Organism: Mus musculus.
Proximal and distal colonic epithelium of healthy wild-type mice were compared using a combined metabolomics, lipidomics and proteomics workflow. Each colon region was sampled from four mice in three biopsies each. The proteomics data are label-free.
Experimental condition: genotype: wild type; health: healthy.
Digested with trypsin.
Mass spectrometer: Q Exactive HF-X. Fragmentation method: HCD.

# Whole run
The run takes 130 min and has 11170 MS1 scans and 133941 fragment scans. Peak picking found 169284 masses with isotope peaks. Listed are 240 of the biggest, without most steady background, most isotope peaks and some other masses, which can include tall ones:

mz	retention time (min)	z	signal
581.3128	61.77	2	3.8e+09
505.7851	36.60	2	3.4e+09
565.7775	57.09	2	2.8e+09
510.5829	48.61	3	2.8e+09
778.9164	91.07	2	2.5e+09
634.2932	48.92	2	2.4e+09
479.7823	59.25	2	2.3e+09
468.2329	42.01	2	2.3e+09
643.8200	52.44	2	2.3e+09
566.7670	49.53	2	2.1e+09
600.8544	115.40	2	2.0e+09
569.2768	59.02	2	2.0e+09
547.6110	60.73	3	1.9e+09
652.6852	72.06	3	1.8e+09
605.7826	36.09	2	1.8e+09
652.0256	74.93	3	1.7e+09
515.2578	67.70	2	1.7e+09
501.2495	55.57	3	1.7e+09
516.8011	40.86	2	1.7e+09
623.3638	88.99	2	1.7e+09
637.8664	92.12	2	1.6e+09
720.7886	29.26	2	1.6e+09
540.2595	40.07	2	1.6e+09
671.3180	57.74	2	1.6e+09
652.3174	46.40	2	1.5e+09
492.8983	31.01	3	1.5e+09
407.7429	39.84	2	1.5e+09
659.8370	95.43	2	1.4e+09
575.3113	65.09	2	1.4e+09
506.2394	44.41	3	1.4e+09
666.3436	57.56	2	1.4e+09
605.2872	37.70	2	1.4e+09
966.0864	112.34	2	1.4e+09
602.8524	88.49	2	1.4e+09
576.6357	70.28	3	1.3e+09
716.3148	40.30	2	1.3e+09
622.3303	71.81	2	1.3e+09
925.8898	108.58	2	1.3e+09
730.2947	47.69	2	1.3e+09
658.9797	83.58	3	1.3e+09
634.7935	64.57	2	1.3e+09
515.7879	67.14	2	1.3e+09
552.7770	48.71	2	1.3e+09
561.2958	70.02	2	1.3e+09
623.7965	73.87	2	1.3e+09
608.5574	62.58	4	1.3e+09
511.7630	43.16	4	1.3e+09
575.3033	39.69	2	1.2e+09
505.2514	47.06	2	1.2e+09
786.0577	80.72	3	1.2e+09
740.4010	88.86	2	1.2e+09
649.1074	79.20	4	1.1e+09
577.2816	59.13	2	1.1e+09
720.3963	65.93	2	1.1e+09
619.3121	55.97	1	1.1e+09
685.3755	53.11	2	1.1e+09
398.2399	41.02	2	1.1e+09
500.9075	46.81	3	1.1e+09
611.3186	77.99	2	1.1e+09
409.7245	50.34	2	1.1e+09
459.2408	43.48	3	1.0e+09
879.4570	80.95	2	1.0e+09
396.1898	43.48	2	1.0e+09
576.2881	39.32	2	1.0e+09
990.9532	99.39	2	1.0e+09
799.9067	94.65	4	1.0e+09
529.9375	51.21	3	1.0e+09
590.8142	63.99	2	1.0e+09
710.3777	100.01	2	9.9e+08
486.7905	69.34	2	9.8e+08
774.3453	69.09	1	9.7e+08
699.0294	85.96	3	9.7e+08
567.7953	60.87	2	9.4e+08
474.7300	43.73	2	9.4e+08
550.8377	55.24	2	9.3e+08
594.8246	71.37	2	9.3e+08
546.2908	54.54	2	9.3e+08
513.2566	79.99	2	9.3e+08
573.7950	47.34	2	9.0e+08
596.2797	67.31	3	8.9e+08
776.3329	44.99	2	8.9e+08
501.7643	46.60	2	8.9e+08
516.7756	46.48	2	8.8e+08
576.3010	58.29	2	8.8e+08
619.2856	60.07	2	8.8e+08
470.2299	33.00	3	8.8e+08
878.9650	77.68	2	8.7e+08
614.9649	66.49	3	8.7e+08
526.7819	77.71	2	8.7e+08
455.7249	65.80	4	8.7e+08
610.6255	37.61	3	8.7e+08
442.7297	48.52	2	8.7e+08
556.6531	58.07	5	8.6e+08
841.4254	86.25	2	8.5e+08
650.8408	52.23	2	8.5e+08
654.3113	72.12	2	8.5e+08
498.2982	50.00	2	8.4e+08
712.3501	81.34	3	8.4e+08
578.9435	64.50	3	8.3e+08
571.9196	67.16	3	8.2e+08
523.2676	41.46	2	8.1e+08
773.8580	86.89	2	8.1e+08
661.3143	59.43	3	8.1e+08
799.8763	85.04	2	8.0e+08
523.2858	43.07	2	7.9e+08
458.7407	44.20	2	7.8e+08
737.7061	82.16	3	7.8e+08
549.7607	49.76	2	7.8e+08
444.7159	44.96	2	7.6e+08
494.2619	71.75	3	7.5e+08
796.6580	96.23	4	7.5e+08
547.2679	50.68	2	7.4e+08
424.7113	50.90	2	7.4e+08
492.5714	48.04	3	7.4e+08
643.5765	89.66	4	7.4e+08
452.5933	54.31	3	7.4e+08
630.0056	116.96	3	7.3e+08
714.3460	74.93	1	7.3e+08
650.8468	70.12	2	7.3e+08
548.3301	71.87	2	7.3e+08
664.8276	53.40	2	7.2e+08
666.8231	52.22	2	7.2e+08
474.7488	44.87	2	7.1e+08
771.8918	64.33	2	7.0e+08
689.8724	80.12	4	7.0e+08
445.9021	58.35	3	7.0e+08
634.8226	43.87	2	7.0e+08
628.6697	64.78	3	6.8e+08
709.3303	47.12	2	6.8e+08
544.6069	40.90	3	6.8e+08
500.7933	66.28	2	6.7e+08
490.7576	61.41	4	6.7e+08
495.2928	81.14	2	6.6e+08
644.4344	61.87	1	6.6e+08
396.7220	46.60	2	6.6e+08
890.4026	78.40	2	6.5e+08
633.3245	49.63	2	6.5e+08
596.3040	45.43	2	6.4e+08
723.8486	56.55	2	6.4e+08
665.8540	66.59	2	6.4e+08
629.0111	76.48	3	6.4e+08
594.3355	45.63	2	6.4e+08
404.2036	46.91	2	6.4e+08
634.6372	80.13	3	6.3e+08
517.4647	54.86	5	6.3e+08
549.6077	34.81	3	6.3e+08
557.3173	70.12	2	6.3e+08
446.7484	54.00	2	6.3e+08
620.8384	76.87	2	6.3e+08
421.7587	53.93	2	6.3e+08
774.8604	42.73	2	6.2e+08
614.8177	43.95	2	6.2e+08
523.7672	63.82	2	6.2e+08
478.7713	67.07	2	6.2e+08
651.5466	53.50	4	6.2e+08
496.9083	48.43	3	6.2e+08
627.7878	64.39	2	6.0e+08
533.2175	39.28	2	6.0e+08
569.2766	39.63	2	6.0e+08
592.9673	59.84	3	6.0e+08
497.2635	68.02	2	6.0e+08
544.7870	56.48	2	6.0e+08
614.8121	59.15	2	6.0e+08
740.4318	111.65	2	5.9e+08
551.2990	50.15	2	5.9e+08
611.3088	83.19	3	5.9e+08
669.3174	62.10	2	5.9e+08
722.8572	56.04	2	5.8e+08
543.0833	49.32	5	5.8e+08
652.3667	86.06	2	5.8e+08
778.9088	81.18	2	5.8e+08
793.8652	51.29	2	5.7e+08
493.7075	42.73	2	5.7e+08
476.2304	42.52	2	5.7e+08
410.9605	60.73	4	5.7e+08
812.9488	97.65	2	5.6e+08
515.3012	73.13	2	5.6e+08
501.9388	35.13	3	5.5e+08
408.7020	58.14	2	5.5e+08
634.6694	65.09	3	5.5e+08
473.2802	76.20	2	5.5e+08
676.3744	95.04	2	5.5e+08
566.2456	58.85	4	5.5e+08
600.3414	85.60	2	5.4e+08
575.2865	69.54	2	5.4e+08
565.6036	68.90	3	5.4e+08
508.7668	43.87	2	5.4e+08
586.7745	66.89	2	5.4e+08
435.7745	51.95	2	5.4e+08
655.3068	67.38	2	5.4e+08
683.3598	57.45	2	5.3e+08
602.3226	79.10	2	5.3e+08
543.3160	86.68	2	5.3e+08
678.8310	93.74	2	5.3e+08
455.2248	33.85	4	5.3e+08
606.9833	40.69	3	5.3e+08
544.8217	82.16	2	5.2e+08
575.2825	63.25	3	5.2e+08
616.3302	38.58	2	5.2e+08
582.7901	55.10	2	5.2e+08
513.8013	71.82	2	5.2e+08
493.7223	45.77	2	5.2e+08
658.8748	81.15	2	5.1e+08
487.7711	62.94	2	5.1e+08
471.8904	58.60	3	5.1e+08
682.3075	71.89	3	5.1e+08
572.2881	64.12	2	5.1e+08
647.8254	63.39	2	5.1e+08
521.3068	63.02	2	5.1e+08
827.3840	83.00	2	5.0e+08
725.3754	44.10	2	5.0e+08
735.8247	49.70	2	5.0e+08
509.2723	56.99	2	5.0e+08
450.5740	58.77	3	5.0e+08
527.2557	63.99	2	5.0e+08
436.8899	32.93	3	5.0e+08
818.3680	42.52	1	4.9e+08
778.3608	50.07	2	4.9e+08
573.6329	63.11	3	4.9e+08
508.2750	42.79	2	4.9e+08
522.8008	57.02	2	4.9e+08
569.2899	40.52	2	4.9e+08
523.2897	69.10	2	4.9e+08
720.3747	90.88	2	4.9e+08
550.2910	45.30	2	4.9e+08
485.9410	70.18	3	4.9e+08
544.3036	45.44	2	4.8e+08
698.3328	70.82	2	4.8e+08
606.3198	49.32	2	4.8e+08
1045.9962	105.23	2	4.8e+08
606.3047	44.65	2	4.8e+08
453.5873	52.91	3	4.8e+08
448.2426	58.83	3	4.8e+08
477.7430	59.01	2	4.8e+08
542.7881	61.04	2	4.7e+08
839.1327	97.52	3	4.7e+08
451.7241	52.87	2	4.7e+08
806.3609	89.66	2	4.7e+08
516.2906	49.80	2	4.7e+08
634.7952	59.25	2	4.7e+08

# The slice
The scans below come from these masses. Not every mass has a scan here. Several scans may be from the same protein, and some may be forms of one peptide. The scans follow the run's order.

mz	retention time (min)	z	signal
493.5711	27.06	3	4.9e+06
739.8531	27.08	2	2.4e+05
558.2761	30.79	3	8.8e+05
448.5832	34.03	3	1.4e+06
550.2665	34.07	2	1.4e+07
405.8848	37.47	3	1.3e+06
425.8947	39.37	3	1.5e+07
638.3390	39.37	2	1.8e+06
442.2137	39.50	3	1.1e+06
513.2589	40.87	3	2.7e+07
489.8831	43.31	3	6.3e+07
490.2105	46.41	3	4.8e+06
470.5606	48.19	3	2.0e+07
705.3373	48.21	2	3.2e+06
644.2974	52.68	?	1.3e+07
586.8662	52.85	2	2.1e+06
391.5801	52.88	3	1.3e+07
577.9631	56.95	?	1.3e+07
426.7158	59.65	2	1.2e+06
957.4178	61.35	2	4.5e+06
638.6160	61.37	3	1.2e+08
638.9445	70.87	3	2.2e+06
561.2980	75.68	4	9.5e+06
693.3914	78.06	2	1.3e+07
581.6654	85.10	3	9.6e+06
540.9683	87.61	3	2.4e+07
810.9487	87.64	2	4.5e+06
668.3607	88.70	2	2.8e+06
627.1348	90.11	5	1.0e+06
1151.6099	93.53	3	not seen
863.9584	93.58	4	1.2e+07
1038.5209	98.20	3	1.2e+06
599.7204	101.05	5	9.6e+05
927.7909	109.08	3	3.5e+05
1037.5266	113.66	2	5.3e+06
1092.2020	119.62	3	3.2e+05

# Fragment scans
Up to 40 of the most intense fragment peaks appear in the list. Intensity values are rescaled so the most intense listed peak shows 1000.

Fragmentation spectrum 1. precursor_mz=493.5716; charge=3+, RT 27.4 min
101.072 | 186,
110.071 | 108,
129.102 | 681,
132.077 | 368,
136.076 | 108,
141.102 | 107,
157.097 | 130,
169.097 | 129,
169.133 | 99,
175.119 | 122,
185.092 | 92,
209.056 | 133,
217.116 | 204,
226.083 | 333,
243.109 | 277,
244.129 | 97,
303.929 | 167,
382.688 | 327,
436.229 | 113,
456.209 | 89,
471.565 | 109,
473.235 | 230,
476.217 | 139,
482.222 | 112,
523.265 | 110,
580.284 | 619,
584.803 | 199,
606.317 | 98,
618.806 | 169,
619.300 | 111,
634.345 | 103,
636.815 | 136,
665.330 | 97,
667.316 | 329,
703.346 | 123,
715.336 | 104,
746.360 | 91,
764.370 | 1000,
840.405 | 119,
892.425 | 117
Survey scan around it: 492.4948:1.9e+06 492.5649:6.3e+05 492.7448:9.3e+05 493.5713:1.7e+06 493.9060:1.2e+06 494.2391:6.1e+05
Best candidate: NQTDKQPSGSFNR (prob. 0.99)
Source protein: Leiomodin-1 (Lmod1, Q8BVA4)
Assigned peaks: 764.37 is y7; 580.28 is y5; 226.08 is b2-17; 667.32 is y6; 382.69 is y7^2; 243.11 is b2; 473.24 is int. QTDK; 101.07 is Imm-Q; 618.81 is y11^2; 476.22 is int. PSGSF; 157.10 is int. PS-28; 175.12 is y1; 892.43 is y8; 436.23 is y3; 523.27 is y4; 715.34 is b6; 244.13 is int. DK; 185.09 is int. PS; 746.36 is y7-18

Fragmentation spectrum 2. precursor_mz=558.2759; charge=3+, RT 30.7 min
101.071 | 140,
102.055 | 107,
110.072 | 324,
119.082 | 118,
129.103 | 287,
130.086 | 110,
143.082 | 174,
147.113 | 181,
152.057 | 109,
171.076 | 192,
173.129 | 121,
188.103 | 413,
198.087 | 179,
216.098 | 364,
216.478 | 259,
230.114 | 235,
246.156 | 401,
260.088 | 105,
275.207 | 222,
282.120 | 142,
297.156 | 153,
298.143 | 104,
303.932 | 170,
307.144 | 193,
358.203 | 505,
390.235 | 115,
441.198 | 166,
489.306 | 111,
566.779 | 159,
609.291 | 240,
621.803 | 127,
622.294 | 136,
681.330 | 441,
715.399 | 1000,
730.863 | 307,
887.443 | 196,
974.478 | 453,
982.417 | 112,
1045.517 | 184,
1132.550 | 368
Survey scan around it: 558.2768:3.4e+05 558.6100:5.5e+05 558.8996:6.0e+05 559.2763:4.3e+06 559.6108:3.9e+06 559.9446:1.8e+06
Best candidate: HKITHGGETLYEC[Carbamidomethyl]K (prob. 0.60); or GLKSLC[Carbamidomethyl]NNSTC[Carbamidomethyl]YKK (prob. 0.05)
More than one peptide fits the precursor and some of the fragments.
Source protein: Zinc finger protein 869 (Zfp869, Q9DC47), if the peptide is right
Assigned peaks for the leading candidate: 110.07 is Imm-H; 129.10 is y1-18; 307.14 is y2; 147.11 is y1; 982.42 is y8-17; 130.09 is y1-17; 102.06 is Imm-E

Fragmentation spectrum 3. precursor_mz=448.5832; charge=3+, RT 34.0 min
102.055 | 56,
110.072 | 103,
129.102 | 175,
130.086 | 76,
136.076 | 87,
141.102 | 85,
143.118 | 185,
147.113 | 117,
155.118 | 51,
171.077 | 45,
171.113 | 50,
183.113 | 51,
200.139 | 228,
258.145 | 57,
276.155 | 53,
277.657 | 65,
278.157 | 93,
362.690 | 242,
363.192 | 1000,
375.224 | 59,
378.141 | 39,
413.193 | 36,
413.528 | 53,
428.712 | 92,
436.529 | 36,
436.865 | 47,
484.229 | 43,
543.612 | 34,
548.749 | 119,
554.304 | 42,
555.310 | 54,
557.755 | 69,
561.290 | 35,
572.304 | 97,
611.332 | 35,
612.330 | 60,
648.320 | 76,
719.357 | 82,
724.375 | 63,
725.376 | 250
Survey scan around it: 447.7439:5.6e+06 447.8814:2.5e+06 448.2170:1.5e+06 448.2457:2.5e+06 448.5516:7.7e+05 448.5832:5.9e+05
Best candidate: KMGDKVLPAQEK (prob. 0.90)
Source protein: Leiomodin-1 (Lmod1, Q8BVA4)
Assigned peaks: 129.10 is y1-18; 147.11 is y1; 572.30 is y5; 130.09 is y1-17; 258.15 is y2-18; 102.06 is Imm-E; 276.16 is y2

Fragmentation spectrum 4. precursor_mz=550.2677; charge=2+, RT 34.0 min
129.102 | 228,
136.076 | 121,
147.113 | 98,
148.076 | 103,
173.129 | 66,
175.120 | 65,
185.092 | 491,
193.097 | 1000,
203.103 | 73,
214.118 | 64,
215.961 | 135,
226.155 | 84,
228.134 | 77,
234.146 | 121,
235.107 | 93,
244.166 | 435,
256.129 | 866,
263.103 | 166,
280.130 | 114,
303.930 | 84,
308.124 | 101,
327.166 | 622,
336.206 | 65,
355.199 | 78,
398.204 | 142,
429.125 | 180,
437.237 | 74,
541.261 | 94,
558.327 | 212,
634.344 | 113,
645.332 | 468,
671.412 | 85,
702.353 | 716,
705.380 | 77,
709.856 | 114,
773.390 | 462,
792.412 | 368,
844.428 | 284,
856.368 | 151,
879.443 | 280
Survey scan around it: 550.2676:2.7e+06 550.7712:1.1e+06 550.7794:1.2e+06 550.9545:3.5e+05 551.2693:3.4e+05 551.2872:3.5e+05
Best candidate: [Gln->pyro-Glu]-QDSDLGKEPK (prob. 0.99)
Source protein: Leiomodin-1 (Lmod1, Q8BVA4)
Assigned peaks: 244.17 is y2; 129.10 is y1-18; 558.33 is y5; 429.13 is b4; 856.37 is b8; 147.11 is y1; 541.26 is p-18^2; 671.41 is y6; 226.16 is y2-18; 355.20 is y3-18; 437.24 is y8^2; 336.21 is y6^2

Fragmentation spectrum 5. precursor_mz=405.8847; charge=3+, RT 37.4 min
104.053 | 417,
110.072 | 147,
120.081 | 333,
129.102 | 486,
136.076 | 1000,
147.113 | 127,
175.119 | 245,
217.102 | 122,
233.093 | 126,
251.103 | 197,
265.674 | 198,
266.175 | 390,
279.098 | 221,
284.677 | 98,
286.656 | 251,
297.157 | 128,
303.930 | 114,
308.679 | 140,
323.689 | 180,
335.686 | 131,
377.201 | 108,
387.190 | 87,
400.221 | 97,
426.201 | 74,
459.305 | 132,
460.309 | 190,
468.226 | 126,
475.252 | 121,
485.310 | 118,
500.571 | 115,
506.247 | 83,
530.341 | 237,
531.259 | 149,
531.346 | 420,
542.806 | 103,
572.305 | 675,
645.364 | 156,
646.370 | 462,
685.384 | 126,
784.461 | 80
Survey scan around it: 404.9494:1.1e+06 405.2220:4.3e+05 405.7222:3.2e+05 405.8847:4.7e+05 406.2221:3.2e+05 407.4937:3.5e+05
Best candidate: MGDKVLPAQEK (prob. 0.99)
Source protein: Leiomodin-1 (Lmod1, Q8BVA4)
Assigned peaks: 572.31 is y5; 129.10 is y1-18; 104.05 is Imm-M; 286.66 is y5^2; 531.26 is b5; 297.16 is int. PAQ; 147.11 is y1; 685.38 is y6; 475.25 is y4; 542.81 is y10^2; 400.22 is int. GDKV; 387.19 is y3-17; 784.46 is y7; 426.20 is int. PAQE

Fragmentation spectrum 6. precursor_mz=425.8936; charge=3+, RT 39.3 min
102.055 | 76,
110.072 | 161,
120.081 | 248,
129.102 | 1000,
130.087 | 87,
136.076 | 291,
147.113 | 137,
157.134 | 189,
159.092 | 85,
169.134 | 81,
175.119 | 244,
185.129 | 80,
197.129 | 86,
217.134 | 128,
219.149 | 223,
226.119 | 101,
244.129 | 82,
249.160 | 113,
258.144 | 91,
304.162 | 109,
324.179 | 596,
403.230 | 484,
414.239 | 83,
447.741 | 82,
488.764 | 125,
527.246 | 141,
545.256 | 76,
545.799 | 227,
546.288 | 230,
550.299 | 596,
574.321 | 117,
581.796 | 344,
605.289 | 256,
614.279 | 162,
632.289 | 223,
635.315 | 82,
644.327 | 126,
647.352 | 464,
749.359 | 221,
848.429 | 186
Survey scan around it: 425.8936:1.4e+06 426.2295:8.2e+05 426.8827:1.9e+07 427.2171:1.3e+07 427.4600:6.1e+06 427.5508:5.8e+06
Best candidate: LADKVNSSWQK (prob. 0.99)
Source protein: Pyridoxal phosphate homeostasis protein (Plpbp, Q9Z2Y8)
Assigned peaks: 129.10 is y1-18; 581.80 is y10^2; 749.36 is y6; 157.13 is a2; 848.43 is y7; 147.11 is y1; 488.76 is y8^2; 258.14 is y2-17; 130.09 is y1-17; 159.09 is Imm-W; 635.32 is y5; 185.13 is b2
Looks chimeric with: KEAESSPFVER, charge 3, m/z 426.88; its peaks: 175.12 is y1; 304.16 is y2; 403.23 is y3; 545.26 is b5; 550.30 is y4; 632.29 is b6; 647.35 is y5

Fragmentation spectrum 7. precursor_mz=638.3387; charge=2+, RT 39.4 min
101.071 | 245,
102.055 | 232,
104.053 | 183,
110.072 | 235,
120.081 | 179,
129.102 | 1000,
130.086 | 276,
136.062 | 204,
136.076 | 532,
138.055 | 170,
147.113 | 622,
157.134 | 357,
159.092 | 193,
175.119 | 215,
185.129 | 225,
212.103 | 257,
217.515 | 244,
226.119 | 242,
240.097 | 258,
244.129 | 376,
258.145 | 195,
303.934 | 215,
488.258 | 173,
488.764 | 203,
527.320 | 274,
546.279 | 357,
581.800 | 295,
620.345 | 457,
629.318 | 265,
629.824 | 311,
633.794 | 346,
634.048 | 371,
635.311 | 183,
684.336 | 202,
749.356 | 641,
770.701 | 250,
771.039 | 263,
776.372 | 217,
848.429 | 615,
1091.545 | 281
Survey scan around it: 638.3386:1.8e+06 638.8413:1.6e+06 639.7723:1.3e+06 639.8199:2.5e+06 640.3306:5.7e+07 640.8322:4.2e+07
The same neutral mass as scan 6, in a different charge state and at about the same time. Shared peaks include that scan's b2, y1, y5, y6, y7, y8^2 and y10^2.
Best candidate: LADKVNSSWQK (prob. 0.99)
Source protein: Pyridoxal phosphate homeostasis protein (Plpbp, Q9Z2Y8)
Assigned peaks: 129.10 is y1-18; 749.36 is y6; 147.11 is y1; 848.43 is y7; 244.13 is int. DK; 157.13 is a2; 546.28 is y9^2; 629.82 is p-17^2; 581.80 is y10^2; 1091.55 is y9; 130.09 is y1-17; 527.32 is b5; 101.07 is Imm-Q; 185.13 is b2; 488.76 is y8^2; 258.15 is y2-17; 159.09 is Imm-W; 635.31 is y5

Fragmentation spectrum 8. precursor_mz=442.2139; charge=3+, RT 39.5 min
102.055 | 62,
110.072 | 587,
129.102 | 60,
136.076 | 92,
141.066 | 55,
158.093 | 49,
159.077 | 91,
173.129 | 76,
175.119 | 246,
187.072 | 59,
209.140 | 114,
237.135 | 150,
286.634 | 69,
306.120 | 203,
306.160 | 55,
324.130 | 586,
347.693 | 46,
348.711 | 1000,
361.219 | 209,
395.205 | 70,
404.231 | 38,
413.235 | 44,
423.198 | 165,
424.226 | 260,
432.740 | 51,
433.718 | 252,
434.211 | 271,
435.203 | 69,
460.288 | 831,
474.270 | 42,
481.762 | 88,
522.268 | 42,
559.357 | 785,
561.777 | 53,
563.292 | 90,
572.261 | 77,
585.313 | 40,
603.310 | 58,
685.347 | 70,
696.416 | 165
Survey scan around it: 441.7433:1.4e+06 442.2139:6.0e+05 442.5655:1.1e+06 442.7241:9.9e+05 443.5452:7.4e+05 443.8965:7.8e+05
Best candidate: DDVIEIAAYC[Carbamidomethyl]R (prob. 0.65)
Source protein: Protein inturned (Intu, Q059U7), if the peptide is right
Assigned peaks: 175.12 is y1; 136.08 is Imm-Y; 572.26 is b5; 685.35 is b6; 102.06 is Imm-E; 158.09 is y1-17

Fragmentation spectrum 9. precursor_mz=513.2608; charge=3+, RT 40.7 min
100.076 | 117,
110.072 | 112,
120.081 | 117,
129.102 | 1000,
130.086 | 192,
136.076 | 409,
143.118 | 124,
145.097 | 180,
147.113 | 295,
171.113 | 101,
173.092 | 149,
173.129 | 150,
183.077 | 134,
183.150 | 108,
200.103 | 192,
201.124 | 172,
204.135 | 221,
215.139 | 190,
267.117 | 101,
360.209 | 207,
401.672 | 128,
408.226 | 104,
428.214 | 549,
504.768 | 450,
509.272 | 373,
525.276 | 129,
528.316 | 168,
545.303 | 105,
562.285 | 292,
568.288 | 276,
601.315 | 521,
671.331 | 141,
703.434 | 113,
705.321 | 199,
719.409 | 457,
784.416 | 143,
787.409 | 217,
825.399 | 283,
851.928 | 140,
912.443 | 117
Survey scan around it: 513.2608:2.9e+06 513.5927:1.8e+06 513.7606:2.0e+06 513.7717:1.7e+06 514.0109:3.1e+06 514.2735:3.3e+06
Best candidate: KC[Carbamidomethyl]AGC[Carbamidomethyl]KNPITGFGK (prob. 0.90)
Source protein: Four and a half LIM domains protein 1 (Fhl1, P97447)
Assigned peaks: 129.10 is y1-18; 719.41 is y7; 509.27 is y5; 147.11 is y1; 204.14 is y2; 360.21 is y7^2; 705.32 is b6; 130.09 is y1-17; 401.67 is b7-17^2; 120.08 is Imm-F; 408.23 is y4

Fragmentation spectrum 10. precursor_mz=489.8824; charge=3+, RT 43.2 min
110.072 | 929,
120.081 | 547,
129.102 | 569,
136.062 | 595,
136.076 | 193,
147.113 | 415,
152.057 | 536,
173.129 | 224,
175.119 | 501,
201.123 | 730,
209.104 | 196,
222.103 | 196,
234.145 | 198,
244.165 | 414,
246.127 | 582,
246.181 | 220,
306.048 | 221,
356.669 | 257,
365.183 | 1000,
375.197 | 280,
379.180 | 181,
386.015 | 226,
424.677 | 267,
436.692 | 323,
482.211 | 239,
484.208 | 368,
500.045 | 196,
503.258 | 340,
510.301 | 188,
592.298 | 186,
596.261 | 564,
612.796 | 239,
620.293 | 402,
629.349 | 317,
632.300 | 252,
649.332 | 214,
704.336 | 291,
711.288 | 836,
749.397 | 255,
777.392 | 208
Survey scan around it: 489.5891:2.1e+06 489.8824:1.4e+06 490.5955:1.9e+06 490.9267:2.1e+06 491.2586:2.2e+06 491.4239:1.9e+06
Best candidate: NRYWHDNC[Carbamidomethyl]FR (prob. 0.99)
Source protein: Four and a half LIM domains protein 1 (Fhl1, P97447)
Assigned peaks: 110.07 is Imm-H; 711.29 is y5; 596.26 is y4; 120.08 is Imm-F; 175.12 is y1; 620.29 is b4; 484.21 is p-17^3; 436.69 is b6^2; 424.68 is y6^2; 136.08 is Imm-Y; 592.30 is a4; 379.18 is b5^2

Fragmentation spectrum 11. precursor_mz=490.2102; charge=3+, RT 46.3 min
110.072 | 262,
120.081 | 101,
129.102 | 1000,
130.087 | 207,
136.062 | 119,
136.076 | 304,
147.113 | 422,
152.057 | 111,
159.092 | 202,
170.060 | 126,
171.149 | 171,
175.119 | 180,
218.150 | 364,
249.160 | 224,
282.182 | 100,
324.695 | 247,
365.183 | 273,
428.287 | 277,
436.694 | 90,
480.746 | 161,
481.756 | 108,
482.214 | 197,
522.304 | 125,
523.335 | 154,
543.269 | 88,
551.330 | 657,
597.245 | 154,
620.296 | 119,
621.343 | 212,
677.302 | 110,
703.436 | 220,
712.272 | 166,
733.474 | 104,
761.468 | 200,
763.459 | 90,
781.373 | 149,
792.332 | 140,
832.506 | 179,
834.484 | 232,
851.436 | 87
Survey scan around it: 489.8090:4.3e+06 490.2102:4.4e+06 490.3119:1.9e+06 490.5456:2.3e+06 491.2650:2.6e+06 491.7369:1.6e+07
Against scan 10, this peptide measures about 0.98 Da heavier. Shared peaks include that scan's b4, b6^2 and y1. Moved by the same mass: that scan's y4 to 597.25, y5 to 712.27.
Best candidate: NRYWHDN[Deamidated]C[Carbamidomethyl]FR (prob. 0.80)
Source protein: Four and a half LIM domains protein 1 (Fhl1, P97447), if the peptide is right
Assigned peaks: 136.08 is Imm-Y; 110.07 is Imm-H; 159.09 is Imm-W; 482.21 is y3; 175.12 is y1; 712.27 is y5; 597.25 is y4; 620.30 is b4; 120.08 is Imm-F; 436.69 is b6^2

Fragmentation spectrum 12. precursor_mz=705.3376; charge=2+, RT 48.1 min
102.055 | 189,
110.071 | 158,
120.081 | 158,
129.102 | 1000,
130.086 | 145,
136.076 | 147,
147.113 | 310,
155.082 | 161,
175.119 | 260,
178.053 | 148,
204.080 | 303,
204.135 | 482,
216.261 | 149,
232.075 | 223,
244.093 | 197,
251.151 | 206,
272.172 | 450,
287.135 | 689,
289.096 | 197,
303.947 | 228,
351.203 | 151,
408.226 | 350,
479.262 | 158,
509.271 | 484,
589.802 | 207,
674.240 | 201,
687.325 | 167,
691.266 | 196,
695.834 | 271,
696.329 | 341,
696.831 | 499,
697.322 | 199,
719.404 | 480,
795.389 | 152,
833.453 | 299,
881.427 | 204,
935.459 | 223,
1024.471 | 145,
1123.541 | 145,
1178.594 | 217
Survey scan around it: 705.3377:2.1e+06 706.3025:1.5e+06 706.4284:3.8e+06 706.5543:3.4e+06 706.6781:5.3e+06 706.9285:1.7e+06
Compared with scan 9, the neutral mass is about 128.10 Da lighter. Shared peaks include scan 9's y1, y2, y4, y5 and y7.
Best candidate: C[Carbamidomethyl]AGC[Carbamidomethyl]KNPITGFGK (prob. 0.99)
Source protein: Four and a half LIM domains protein 1 (Fhl1, P97447)
Assigned peaks: 129.10 is y1-18; 696.83 is p-17^2; 509.27 is y5; 204.14 is y2; 719.40 is y7; 408.23 is y4; 696.33 is p-18^2; 147.11 is y1; 204.08 is a2; 833.45 is y8; 232.08 is b2; 1178.59 is y11; 589.80 is y11^2; 674.24 is b6-17; 289.10 is b3; 691.27 is b6; 120.08 is Imm-F; 351.20 is y3; 130.09 is y1-17

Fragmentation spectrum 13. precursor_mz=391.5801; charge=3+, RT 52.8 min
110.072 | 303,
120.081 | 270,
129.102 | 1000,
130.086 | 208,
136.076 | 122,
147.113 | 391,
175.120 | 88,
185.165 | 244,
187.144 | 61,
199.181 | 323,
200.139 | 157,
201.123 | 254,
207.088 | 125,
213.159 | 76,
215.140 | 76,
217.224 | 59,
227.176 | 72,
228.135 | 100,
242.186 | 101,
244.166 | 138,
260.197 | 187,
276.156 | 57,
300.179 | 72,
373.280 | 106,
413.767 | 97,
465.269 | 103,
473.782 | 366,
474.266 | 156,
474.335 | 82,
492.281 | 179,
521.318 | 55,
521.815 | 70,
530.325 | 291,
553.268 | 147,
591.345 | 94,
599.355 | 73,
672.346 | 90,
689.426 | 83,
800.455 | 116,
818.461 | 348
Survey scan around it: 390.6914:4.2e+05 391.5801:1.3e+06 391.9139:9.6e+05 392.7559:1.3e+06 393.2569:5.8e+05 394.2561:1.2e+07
Best candidate: LLKENTTLLK (prob. 0.99)
Source protein: Leiomodin-1 (Lmod1, Q8BVA4)
Assigned peaks: 129.10 is y1-18; 147.11 is y1; 473.78 is y8^2; 818.46 is y7; 199.18 is a2; 530.33 is y9^2; 130.09 is y1-17; 260.20 is y2; 800.46 is b7; 373.28 is y3; 465.27 is y8-17^2; 242.19 is y2-18; 689.43 is y6; 215.14 is int. TL; 227.18 is b2; 521.82 is y9-17^2; 187.14 is y3^2; 521.32 is y9-18^2

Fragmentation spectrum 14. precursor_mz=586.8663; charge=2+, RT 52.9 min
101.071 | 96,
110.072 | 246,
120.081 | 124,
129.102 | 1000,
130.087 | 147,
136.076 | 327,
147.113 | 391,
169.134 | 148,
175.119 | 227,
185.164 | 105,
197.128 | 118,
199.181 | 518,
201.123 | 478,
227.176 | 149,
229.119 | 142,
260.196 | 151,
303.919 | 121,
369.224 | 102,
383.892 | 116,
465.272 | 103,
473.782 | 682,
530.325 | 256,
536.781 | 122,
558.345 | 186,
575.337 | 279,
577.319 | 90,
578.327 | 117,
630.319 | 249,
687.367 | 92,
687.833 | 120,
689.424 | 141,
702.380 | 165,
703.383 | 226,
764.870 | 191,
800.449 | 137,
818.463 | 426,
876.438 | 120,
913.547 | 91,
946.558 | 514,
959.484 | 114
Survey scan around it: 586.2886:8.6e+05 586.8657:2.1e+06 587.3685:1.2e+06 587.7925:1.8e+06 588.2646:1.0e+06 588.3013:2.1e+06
Same neutral mass as scan 13, at another charge and at about the same time. Recurring here: scan 13's b2, b7, y1, y2, y6, y7, y8^2 and y9^2.
Best candidate: LLKENTTLLK (prob. 0.99)
Source protein: Leiomodin-1 (Lmod1, Q8BVA4)
Assigned peaks: 129.10 is y1-18; 473.78 is y8^2; 199.18 is a2; 946.56 is y8; 818.46 is y7; 147.11 is y1; 530.33 is y9^2; 558.35 is y5-17; 260.20 is y2; 227.18 is b2; 130.09 is y1-17; 689.42 is y6; 800.45 is b7; 465.27 is y8-17^2; 913.55 is b8

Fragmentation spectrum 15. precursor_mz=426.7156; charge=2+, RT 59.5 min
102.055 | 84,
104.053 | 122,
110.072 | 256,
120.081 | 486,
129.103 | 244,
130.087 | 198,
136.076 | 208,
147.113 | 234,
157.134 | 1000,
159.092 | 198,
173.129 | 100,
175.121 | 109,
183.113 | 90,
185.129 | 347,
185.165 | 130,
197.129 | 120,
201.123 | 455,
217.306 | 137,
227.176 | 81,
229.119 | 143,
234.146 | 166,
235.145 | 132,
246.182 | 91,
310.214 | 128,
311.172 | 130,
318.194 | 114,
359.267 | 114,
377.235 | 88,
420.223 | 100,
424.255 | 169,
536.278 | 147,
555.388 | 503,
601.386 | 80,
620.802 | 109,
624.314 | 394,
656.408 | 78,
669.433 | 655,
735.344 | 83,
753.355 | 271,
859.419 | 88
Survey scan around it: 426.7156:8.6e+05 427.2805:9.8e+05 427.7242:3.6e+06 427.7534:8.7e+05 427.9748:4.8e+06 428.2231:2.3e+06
Best candidate: VEGFWSK (prob. 0.99)
Source protein: Activity-dependent neuroprotector homeobox protein (Adnp, Q9Z103)
Assigned peaks: 120.08 is Imm-F; 201.12 is a2; 624.31 is y5; 753.36 is y6; 129.10 is y1-18; 147.11 is y1; 159.09 is Imm-W; 130.09 is y1-17; 234.15 is y2; 229.12 is b2; 420.22 is y3; 102.06 is Imm-E; 735.34 is y6-18

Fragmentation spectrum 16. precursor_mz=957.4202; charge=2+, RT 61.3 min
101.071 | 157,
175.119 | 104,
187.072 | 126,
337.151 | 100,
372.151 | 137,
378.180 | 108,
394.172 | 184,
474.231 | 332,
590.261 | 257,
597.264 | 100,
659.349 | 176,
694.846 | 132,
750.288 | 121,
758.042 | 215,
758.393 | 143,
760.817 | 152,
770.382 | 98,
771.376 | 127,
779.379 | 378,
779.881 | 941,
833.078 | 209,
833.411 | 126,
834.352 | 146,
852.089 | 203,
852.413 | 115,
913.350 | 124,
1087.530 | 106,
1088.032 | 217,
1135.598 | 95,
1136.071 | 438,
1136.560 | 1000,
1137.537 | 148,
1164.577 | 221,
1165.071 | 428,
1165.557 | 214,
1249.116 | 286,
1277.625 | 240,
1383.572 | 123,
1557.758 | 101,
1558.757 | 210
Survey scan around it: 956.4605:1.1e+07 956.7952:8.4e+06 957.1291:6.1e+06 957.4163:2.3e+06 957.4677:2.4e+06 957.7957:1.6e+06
Best candidate: FVFHNEQVYC[Carbamidomethyl]PDC[Carbamidomethyl]AK (prob. 0.90)
Source protein: Four and a half LIM domains protein 1 (Fhl1, P97447)
Assigned peaks: 590.26 is y5; 101.07 is Imm-Q; 760.82 is y12^2; 834.35 is y13^2; 913.35 is y7; 1383.57 is y11; 750.29 is y6; 378.18 is y3

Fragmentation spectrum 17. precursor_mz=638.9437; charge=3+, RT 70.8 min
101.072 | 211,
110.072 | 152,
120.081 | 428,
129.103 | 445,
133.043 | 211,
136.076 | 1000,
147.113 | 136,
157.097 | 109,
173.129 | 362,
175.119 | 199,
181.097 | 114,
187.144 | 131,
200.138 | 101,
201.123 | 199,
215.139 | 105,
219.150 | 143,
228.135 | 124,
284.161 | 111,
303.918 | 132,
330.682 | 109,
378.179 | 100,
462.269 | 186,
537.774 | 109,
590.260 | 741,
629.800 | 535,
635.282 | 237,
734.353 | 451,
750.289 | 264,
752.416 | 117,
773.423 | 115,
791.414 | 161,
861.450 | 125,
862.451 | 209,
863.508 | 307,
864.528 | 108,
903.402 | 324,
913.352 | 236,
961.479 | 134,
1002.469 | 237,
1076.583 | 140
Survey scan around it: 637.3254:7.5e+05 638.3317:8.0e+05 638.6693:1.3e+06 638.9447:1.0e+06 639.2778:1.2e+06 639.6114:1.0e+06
Against scan 16, the neutral mass is about 0.98 Da heavier. The peaks in common include scan 16's y3, y5, y6 and y7.
Best candidate: FVFHN[Deamidated]EQVYC[Carbamidomethyl]PDC[Carbamidomethyl]AK (prob. 0.70); or FVFHNEQ[Deamidated]VYC[Carbamidomethyl]PDC[Carbamidomethyl]AK (prob. 0.15)
The site of the modification is ambiguous.
Source protein: Four and a half LIM domains protein 1 (Fhl1, P97447)
Assigned peaks for the leading candidate: 136.08 is Imm-Y; 590.26 is y5; 129.10 is y1-18; 120.08 is Imm-F; 903.40 is b7; 750.29 is y6; 1002.47 is b8; 913.35 is y7; 133.04 is Imm-C(cam); 101.07 is Imm-Q; 201.12 is y2-17; 110.07 is Imm-H; 219.15 is a2; 147.11 is y1; 228.14 is int. QV; 200.14 is y2-18; 378.18 is y3

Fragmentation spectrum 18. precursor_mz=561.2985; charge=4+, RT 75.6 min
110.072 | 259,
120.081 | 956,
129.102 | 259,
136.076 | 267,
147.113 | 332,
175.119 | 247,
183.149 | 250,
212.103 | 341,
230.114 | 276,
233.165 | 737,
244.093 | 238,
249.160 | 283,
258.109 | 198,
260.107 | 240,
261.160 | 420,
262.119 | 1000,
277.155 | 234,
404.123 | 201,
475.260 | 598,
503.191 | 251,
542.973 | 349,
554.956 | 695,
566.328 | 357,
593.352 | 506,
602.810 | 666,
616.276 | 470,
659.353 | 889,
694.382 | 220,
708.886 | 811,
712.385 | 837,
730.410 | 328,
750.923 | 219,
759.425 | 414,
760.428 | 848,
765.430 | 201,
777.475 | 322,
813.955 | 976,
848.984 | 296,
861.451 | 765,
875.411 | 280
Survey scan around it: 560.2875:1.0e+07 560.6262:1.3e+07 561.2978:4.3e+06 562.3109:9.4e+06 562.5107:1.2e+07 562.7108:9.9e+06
Best candidate: VC[Carbamidomethyl]ENIPIVLC[Carbamidomethyl]GNKVDIKDR (prob. 0.90)
Source protein: GTP-binding nuclear protein Ran (Ran, P62827)
Assigned peaks: 813.96 is y14^2; 659.35 is y11^2; 708.89 is y12^2; 602.81 is y10^2; 616.28 is b5; 542.97 is y14^3; 503.19 is b4; 175.12 is y1; 260.11 is b2; 404.12 is int. C[Carbamidomethyl]EN; 765.43 is y13^2

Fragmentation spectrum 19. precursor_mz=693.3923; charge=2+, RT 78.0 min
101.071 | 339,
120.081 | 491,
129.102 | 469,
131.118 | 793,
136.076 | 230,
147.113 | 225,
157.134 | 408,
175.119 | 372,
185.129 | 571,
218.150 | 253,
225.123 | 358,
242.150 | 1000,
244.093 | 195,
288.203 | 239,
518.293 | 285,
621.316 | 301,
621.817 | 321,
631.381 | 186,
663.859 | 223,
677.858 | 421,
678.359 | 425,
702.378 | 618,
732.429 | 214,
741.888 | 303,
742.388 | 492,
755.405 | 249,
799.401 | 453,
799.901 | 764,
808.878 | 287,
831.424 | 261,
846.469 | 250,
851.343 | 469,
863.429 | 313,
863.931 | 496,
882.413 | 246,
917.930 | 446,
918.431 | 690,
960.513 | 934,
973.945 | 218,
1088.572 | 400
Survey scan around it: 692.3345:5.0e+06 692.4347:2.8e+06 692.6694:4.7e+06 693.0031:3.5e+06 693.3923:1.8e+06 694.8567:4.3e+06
Best candidate: ALLQNNTLTELR (prob. 0.99)
Source protein: Leiomodin-1 (Lmod1, Q8BVA4)
Assigned peaks: 960.51 is y8; 185.13 is b2; 157.13 is a2; 1088.57 is y9; 175.12 is y1; 101.07 is Imm-Q; 518.29 is y4; 846.47 is y7; 755.41 is b7; 288.20 is y2; 732.43 is y6; 631.38 is y5

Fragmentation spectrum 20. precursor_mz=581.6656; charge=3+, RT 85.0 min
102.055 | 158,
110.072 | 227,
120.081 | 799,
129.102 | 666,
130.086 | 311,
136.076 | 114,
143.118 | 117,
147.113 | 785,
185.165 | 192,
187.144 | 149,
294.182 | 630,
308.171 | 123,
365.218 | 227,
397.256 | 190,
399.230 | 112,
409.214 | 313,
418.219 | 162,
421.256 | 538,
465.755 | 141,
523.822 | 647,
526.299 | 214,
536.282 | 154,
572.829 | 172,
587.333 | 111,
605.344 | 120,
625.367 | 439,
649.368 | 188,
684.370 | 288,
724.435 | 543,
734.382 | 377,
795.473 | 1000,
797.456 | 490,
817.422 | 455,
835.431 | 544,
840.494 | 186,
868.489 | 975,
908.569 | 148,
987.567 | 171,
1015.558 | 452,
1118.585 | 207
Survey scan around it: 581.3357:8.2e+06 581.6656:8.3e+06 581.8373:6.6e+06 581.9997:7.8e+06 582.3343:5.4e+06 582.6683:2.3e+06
Best candidate: HGLLPSETIAVVEHIK (prob. 0.99)
Source protein: Pyridoxal phosphate homeostasis protein (Plpbp, Q9Z2Y8)
Assigned peaks: 795.47 is y7; 147.11 is y1; 129.10 is y1-18; 835.43 is b8; 724.44 is y6; 421.26 is b4; 817.42 is b8-18; 625.37 is y5; 734.38 is b7; 409.21 is b8-18^2; 130.09 is y1-17; 110.07 is Imm-H; 526.30 is y4; 397.26 is y3; 418.22 is b8^2; 102.06 is Imm-E; 465.76 is b9-18^2; 308.17 is b3; 605.34 is b6; 587.33 is b6-18

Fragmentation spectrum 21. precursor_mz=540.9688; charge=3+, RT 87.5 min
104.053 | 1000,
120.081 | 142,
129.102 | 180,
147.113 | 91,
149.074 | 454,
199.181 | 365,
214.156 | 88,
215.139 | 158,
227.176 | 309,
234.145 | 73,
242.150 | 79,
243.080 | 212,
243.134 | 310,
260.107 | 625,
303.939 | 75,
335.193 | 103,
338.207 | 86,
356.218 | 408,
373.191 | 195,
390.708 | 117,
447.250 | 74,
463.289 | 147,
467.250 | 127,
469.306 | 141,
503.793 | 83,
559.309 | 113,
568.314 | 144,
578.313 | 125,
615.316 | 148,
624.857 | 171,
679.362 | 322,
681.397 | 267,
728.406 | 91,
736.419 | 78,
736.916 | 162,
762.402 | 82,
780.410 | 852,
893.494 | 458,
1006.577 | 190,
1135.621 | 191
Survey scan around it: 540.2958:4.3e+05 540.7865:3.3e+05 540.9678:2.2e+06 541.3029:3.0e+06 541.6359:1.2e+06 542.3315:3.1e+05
Best candidate: MQLLEIITTDKTSK (prob. 0.99)
Source protein: Trifunctional enzyme subunit alpha, mitochondrial (Hadha, Q8BMS1)
Assigned peaks: 104.05 is Imm-M; 780.41 is y7; 260.11 is b2; 893.49 is y8; 356.22 is int. LLE; 199.18 is int. LL-28; 679.36 is y6; 243.13 is int. LE; 227.18 is int. LL; 681.40 is y12^2; 243.08 is b2-17; 373.19 is b3; 1135.62 is y10; 1006.58 is y9; 129.10 is y1-18; 624.86 is y11^2; 736.92 is y13-17^2; 215.14 is int. IT; 615.32 is b5; 463.29 is y4; 568.31 is y10^2; 469.31 is int. LLEI; 578.31 is y5; 390.71 is y7^2; 559.31 is y10-18^2; 335.19 is y3; 728.41 is b6; 147.11 is y1; 214.16 is int. QL-28; 338.21 is int. LLE-18; 503.79 is y9^2; 762.40 is y7-18; 242.15 is int. QL; 736.42 is y13-18^2; 447.25 is y8^2; 234.15 is y2

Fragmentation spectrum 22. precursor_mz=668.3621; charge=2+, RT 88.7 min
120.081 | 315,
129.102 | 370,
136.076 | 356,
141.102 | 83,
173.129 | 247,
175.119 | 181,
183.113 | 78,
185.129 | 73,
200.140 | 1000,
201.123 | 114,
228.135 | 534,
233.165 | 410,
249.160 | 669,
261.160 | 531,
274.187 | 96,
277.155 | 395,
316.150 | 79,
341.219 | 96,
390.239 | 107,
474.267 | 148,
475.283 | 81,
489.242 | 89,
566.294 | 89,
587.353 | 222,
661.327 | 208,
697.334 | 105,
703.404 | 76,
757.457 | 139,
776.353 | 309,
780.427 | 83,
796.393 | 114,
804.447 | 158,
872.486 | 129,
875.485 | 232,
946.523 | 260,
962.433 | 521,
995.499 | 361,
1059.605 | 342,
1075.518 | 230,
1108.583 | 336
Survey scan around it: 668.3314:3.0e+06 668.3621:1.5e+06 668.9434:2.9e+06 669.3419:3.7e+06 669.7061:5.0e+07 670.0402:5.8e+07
Best candidate: unknown
Part of the spectrum fits: FLIWDTAGQER, charge 2, m/z 668.34; its peaks: 175.12 is y1; 261.16 is b2; 489.24 is y4; 661.33 is y6; 776.35 is y7; 962.43 is y8; 1075.52 is y9

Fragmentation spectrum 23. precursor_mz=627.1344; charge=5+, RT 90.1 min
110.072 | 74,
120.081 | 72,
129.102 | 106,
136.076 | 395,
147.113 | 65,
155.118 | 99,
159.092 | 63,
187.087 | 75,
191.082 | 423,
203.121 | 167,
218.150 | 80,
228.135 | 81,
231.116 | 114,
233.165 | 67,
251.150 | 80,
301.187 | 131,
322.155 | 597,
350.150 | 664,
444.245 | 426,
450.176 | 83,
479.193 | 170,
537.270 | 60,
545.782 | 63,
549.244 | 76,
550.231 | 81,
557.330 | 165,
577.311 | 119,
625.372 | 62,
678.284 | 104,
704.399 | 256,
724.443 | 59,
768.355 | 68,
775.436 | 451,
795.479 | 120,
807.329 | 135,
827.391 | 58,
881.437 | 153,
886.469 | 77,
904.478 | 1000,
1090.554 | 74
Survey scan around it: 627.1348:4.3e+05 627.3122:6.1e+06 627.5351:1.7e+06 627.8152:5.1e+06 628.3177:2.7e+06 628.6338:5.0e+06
Relative to scan 20, this peptide measures about 1388.66 Da heavier. The peaks in common include scan 20's y1, y5, y6 and y7.
Best candidate: VMVQINTSGEDSKHGLLPSETIAVVEHIK (prob. 0.60)
Source protein: Pyridoxal phosphate homeostasis protein (Plpbp, Q9Z2Y8), if the peptide is right
Assigned peaks: 203.12 is a2; 795.48 is y7; 231.12 is b2; 129.10 is y1-18; 110.07 is Imm-H; 147.11 is y1; 625.37 is y5; 724.44 is y6
Looks chimeric with: YWEAFLPEAK, charge 2, m/z 627.31; its peaks: 218.15 is y2; 350.15 is b2; 444.25 is y4; 479.19 is b3; 550.23 is b4; 557.33 is y5; 704.40 is y6; 775.44 is y7; 904.48 is y8

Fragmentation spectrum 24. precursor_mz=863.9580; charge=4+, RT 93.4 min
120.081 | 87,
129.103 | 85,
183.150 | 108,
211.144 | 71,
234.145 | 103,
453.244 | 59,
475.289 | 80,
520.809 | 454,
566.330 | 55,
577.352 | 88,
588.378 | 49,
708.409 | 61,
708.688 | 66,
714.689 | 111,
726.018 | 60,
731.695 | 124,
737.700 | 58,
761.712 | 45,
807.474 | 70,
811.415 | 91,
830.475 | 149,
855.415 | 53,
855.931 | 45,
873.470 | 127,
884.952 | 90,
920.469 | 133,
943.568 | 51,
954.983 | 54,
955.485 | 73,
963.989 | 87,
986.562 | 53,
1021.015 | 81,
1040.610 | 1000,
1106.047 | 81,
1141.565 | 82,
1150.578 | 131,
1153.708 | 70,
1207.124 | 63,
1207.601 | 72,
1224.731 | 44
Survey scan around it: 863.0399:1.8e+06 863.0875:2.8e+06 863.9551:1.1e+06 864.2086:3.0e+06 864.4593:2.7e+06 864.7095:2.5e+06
Best candidate: VLKEVESVTPEHC[Carbamidomethyl]IFASNTSALPINQIAAVSK (prob. 0.90)
Source protein: Trifunctional enzyme subunit alpha, mitochondrial (Hadha, Q8BMS1)
Assigned peaks: 1040.61 is y10; 520.81 is y10^2; 830.48 is y8; 920.47 is b16^2; 1150.58 is b21^2; 714.69 is b19^3; 183.15 is int. LP-28; 234.15 is y2; 811.42 is b14^2; 884.95 is b15^2; 577.35 is y11^2; 120.08 is Imm-F; 963.99 is b17^2; 129.10 is y1-18; 1141.57 is b21-18^2; 1021.02 is b18^2; 1106.05 is b20-18^2; 475.29 is y5; 955.49 is b17-17^2; 211.14 is int. LP; 1153.71 is y11; 1207.12 is b22^2; 453.24 is int. PINQ; 566.33 is int. PINQI; 954.98 is b17-18^2; 943.57 is y9; 588.38 is y6; 1224.73 is y12

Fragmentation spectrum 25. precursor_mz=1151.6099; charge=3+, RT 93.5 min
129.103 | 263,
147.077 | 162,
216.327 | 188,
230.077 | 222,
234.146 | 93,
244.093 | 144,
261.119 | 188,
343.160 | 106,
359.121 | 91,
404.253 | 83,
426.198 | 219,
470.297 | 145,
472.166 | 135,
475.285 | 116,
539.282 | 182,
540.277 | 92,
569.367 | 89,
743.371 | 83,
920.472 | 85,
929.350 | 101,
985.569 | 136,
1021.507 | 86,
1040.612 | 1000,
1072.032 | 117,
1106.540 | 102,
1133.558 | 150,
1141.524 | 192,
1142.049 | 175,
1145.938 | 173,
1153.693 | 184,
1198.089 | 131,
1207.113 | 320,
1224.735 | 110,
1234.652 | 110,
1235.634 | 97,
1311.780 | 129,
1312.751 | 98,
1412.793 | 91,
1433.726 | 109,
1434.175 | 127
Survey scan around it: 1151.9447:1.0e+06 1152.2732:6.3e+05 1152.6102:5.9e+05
Same neutral mass as scan 24, in a different charge state and at about the same time. Shared peaks include that scan's b16^2, b22^2, y2, y5, y10, y11 and y12.
Best candidate: VLKEVESVTPEHC[Carbamidomethyl]IFASNTSALPINQIAAVSK (prob. 0.90)
Source protein: Trifunctional enzyme subunit alpha, mitochondrial (Hadha, Q8BMS1)
Assigned peaks: 1040.61 is y10; 1207.11 is b22^2; 129.10 is y1-18; 1153.69 is y11; 1142.05 is b21-17^2; 1145.94 is p-17^3; 470.30 is b4; 985.57 is b9; 1198.09 is b22-18^2; 1311.78 is y13; 475.29 is y5; 1224.74 is y12; 1234.65 is y23^2; 1433.73 is y27-18^2; 1106.54 is b20-17^2; 234.15 is y2; 1412.79 is y14; 569.37 is b5; 920.47 is b16^2; 404.25 is y4

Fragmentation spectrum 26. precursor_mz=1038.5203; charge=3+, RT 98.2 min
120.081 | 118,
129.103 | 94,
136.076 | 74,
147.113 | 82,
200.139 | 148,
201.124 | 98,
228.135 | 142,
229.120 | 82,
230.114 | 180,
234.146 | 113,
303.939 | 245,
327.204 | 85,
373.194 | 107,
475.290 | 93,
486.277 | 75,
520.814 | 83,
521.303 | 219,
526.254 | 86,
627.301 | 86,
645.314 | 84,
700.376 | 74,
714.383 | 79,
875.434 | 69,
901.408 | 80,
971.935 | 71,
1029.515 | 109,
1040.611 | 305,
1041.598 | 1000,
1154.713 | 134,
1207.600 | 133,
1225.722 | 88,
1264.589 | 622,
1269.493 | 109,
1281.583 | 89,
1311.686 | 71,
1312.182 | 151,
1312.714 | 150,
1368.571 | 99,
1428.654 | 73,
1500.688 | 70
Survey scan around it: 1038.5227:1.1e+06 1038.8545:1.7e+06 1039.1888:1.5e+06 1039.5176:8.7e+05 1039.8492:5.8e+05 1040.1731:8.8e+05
Best candidate: EVESVTPEHC[Carbamidomethyl]IFASNTSALPIN[Deamidated]QIAAVSK (prob. 0.80); or EVESVTPEHC[Carbamidomethyl]IFASNTSALPINQ[Deamidated]IAAVSK (prob. 0.10)
The site of the modification is ambiguous.
Source protein: Trifunctional enzyme subunit alpha, mitochondrial (Hadha, Q8BMS1)
Assigned peaks for the leading candidate: 1041.60 is y10; 521.30 is y10^2; 120.08 is Imm-F; 234.15 is y2; 201.12 is a2; 129.10 is y1-18; 475.29 is y5; 1281.58 is b11; 1225.72 is y12; 526.25 is b5-18; 627.30 is b6-18; 645.31 is b6; 147.11 is y1; 229.12 is b2; 901.41 is b16^2; 1428.65 is b12; 971.94 is b18-17^2

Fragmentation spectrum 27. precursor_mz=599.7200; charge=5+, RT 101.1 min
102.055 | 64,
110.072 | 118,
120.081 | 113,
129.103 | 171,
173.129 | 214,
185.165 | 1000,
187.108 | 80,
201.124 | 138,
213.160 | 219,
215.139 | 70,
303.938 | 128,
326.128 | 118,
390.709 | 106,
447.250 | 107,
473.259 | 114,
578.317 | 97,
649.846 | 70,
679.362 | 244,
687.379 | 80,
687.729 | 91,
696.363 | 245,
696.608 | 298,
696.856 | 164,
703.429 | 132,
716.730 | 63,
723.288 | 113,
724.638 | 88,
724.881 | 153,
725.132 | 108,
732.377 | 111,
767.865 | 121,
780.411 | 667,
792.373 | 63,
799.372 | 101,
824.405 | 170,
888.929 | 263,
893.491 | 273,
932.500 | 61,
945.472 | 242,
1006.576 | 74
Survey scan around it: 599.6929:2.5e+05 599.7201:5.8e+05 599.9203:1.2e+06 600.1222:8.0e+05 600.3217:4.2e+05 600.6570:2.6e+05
Relative to scan 21, this peptide measures about 1373.68 Da heavier. Recurring here: that scan's y5, y6, y7, y7^2, y8, y8^2 and y9.
Best candidate: VIGMHYFSPVDKMQLLEIITTDKTSK (prob. 0.90)
Source protein: Trifunctional enzyme subunit alpha, mitochondrial (Hadha, Q8BMS1)
Assigned peaks: 185.17 is a2; 780.41 is y7; 893.49 is y8; 679.36 is y6; 213.16 is b2; 129.10 is y1-18; 110.07 is Imm-H; 326.13 is int. GMH; 120.08 is Imm-F; 447.25 is y8^2; 390.71 is y7^2; 578.32 is y5; 687.38 is y18^3; 1006.58 is y9; 215.14 is int. IT; 102.06 is Imm-E; 932.50 is y16^2

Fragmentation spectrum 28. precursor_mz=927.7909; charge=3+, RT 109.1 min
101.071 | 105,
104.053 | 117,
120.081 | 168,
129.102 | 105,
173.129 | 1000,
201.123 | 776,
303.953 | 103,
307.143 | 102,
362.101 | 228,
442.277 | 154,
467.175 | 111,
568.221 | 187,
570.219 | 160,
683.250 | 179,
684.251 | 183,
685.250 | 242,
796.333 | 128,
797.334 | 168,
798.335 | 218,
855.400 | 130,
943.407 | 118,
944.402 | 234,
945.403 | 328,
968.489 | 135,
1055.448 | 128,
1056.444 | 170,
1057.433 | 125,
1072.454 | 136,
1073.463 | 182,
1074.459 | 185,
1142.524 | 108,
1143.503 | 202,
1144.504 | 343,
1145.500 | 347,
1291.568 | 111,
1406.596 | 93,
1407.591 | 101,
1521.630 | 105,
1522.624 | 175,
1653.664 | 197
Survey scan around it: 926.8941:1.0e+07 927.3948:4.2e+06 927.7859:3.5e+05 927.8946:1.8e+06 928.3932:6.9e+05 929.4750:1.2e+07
Best candidate: FGGLRDGYYIQAQC[Carbamidomethyl]AIIMFDVTSR (prob. 0.60)
Source protein: GTP-binding nuclear protein Ran (Ran, P62827) (or a close relative), if the peptide is right
Assigned peaks: 120.08 is Imm-F; 968.49 is y8; 855.40 is y7; 104.05 is Imm-M; 101.07 is Imm-Q

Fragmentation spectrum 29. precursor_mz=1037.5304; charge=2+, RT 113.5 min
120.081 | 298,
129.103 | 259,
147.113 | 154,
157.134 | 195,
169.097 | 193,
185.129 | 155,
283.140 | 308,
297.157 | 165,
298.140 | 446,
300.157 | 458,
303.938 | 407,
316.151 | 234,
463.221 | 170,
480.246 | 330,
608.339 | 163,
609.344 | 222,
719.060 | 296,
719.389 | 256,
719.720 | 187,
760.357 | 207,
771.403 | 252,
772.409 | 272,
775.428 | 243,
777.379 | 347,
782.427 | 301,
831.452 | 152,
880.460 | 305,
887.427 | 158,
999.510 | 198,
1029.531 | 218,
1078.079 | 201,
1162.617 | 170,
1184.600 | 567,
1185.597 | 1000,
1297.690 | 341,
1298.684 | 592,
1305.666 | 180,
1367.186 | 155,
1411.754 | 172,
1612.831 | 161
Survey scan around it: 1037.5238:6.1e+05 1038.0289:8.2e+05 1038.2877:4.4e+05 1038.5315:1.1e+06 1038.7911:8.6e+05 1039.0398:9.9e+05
Best candidate: DSIFSNLIGQLDYKGFEK (prob. 0.99)
Source protein: Trifunctional enzyme subunit alpha, mitochondrial (Hadha, Q8BMS1)
Assigned peaks: 1184.60 is y10; 298.14 is b3-18; 777.38 is b7; 1297.69 is y11; 480.25 is y4; 120.08 is Imm-F; 129.10 is y1-18; 771.40 is y6; 316.15 is b3; 760.36 is b7-17; 999.51 is y8; 463.22 is b4; 608.34 is y5; 147.11 is y1

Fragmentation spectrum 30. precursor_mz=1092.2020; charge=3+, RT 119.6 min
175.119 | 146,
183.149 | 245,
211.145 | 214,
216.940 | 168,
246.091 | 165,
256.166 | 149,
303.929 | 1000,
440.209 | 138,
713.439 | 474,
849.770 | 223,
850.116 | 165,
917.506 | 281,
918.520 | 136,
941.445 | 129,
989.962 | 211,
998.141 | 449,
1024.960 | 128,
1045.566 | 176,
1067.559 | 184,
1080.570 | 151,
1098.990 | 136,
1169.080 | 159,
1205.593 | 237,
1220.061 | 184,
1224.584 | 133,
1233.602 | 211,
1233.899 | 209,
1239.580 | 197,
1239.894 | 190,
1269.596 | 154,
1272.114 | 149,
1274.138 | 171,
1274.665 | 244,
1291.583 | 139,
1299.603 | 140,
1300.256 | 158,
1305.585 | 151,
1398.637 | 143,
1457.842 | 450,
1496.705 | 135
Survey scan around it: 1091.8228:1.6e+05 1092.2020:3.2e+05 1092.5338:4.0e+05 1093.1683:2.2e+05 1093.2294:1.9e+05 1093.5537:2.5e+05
Best candidate: LGIPVEQVELSMGMSMDFQHAIEVGSTNVR (prob. 0.60)
Source protein: Pyridoxal phosphate homeostasis protein (Plpbp, Q9Z2Y8), if the peptide is right
Assigned peaks: 989.96 is y18^2; 1220.06 is y22^2; 1045.57 is y10; 1269.60 is y23^2; 1272.11 is b23^2; 175.12 is y1; 1098.99 is y20^2

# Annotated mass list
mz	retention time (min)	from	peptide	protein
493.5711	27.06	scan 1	NQTDKQPSGSFNR	Lmod1
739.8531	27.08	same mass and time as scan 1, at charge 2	NQTDKQPSGSFNR	Lmod1
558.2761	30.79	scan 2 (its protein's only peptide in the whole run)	HKITHGGETLYEC[Carbamidomethyl]K (uncertain)	Zfp869, if the peptide is right (rests on one peptide)
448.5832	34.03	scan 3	KMGDKVLPAQEK	Lmod1
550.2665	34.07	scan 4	[Gln->pyro-Glu]-QDSDLGKEPK	Lmod1
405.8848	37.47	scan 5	MGDKVLPAQEK	Lmod1
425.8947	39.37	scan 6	LADKVNSSWQK	Plpbp
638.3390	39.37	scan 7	LADKVNSSWQK	Plpbp
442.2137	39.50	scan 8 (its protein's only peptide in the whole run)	DDVIEIAAYC[Carbamidomethyl]R (uncertain)	Intu, if the peptide is right (rests on one peptide)
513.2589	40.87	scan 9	KC[Carbamidomethyl]AGC[Carbamidomethyl]KNPITGFGK	Fhl1
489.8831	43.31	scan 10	NRYWHDNC[Carbamidomethyl]FR	Fhl1
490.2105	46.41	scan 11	NRYWHDN[Deamidated]C[Carbamidomethyl]FR (uncertain)	Fhl1, if the peptide is right
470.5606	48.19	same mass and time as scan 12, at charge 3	C[Carbamidomethyl]AGC[Carbamidomethyl]KNPITGFGK	Fhl1
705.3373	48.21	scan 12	C[Carbamidomethyl]AGC[Carbamidomethyl]KNPITGFGK	Fhl1
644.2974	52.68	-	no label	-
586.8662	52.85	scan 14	LLKENTTLLK	Lmod1
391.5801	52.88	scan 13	LLKENTTLLK	Lmod1
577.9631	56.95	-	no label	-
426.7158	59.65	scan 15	VEGFWSK	Adnp
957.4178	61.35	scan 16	FVFHNEQVYC[Carbamidomethyl]PDC[Carbamidomethyl]AK	Fhl1
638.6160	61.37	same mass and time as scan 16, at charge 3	FVFHNEQVYC[Carbamidomethyl]PDC[Carbamidomethyl]AK	Fhl1
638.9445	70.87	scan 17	FVFHN[Deamidated]EQVYC[Carbamidomethyl]PDC[Carbamidomethyl]AK (site uncertain)	Fhl1
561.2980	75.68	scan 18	VC[Carbamidomethyl]ENIPIVLC[Carbamidomethyl]GNKVDIKDR	Ran
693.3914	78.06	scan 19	ALLQNNTLTELR	Lmod1
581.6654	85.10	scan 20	HGLLPSETIAVVEHIK	Plpbp
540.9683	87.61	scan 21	MQLLEIITTDKTSK	Hadha
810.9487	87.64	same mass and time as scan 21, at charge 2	MQLLEIITTDKTSK	Hadha
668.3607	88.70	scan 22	no label	-
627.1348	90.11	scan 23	VMVQINTSGEDSKHGLLPSETIAVVEHIK (uncertain)	Plpbp, if the peptide is right
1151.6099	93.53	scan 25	VLKEVESVTPEHC[Carbamidomethyl]IFASNTSALPINQIAAVSK	Hadha
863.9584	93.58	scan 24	VLKEVESVTPEHC[Carbamidomethyl]IFASNTSALPINQIAAVSK	Hadha
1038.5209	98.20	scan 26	EVESVTPEHC[Carbamidomethyl]IFASNTSALPIN[Deamidated]QIAAVSK (site uncertain)	Hadha
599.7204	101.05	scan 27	VIGMHYFSPVDKMQLLEIITTDKTSK	Hadha
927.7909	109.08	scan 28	FGGLRDGYYIQAQC[Carbamidomethyl]AIIMFDVTSR (uncertain)	Ran (or a close relative), if the peptide is right
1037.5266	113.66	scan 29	DSIFSNLIGQLDYKGFEK	Hadha
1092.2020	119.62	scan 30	LGIPVEQVELSMGMSMDFQHAIEVGSTNVR (uncertain)	Plpbp, if the peptide is right

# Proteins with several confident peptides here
- Scans 1, 3, 4, 5, 13, 14 and 19: 6 peptides of Leiomodin-1 (Lmod1, Q8BVA4). These scans cover residues 53-65, 117-126, 405-416, 435-444 and 556-567 of its 595 residues.
- Scans 6, 7 and 20: 2 peptides of Pyridoxal phosphate homeostasis protein (Plpbp, Q9Z2Y8). These scans cover residues 122-132 and 154-169 of its 274 residues. Scans 23 and 30 may belong here too.
- Scans 9, 10, 12, 16 and 17: 4 peptides of Four and a half LIM domains protein 1 (Fhl1, P97447). These scans cover residues 58-67, 220-233 and 264-278 of its 280 residues. Scan 11 may belong here too.
- Scans 21, 24, 25, 26, 27 and 29: 5 peptides of Trifunctional enzyme subunit alpha, mitochondrial (Hadha, Q8BMS1). These scans cover residues 423-440, 458-489 and 494-519 of its 763 residues.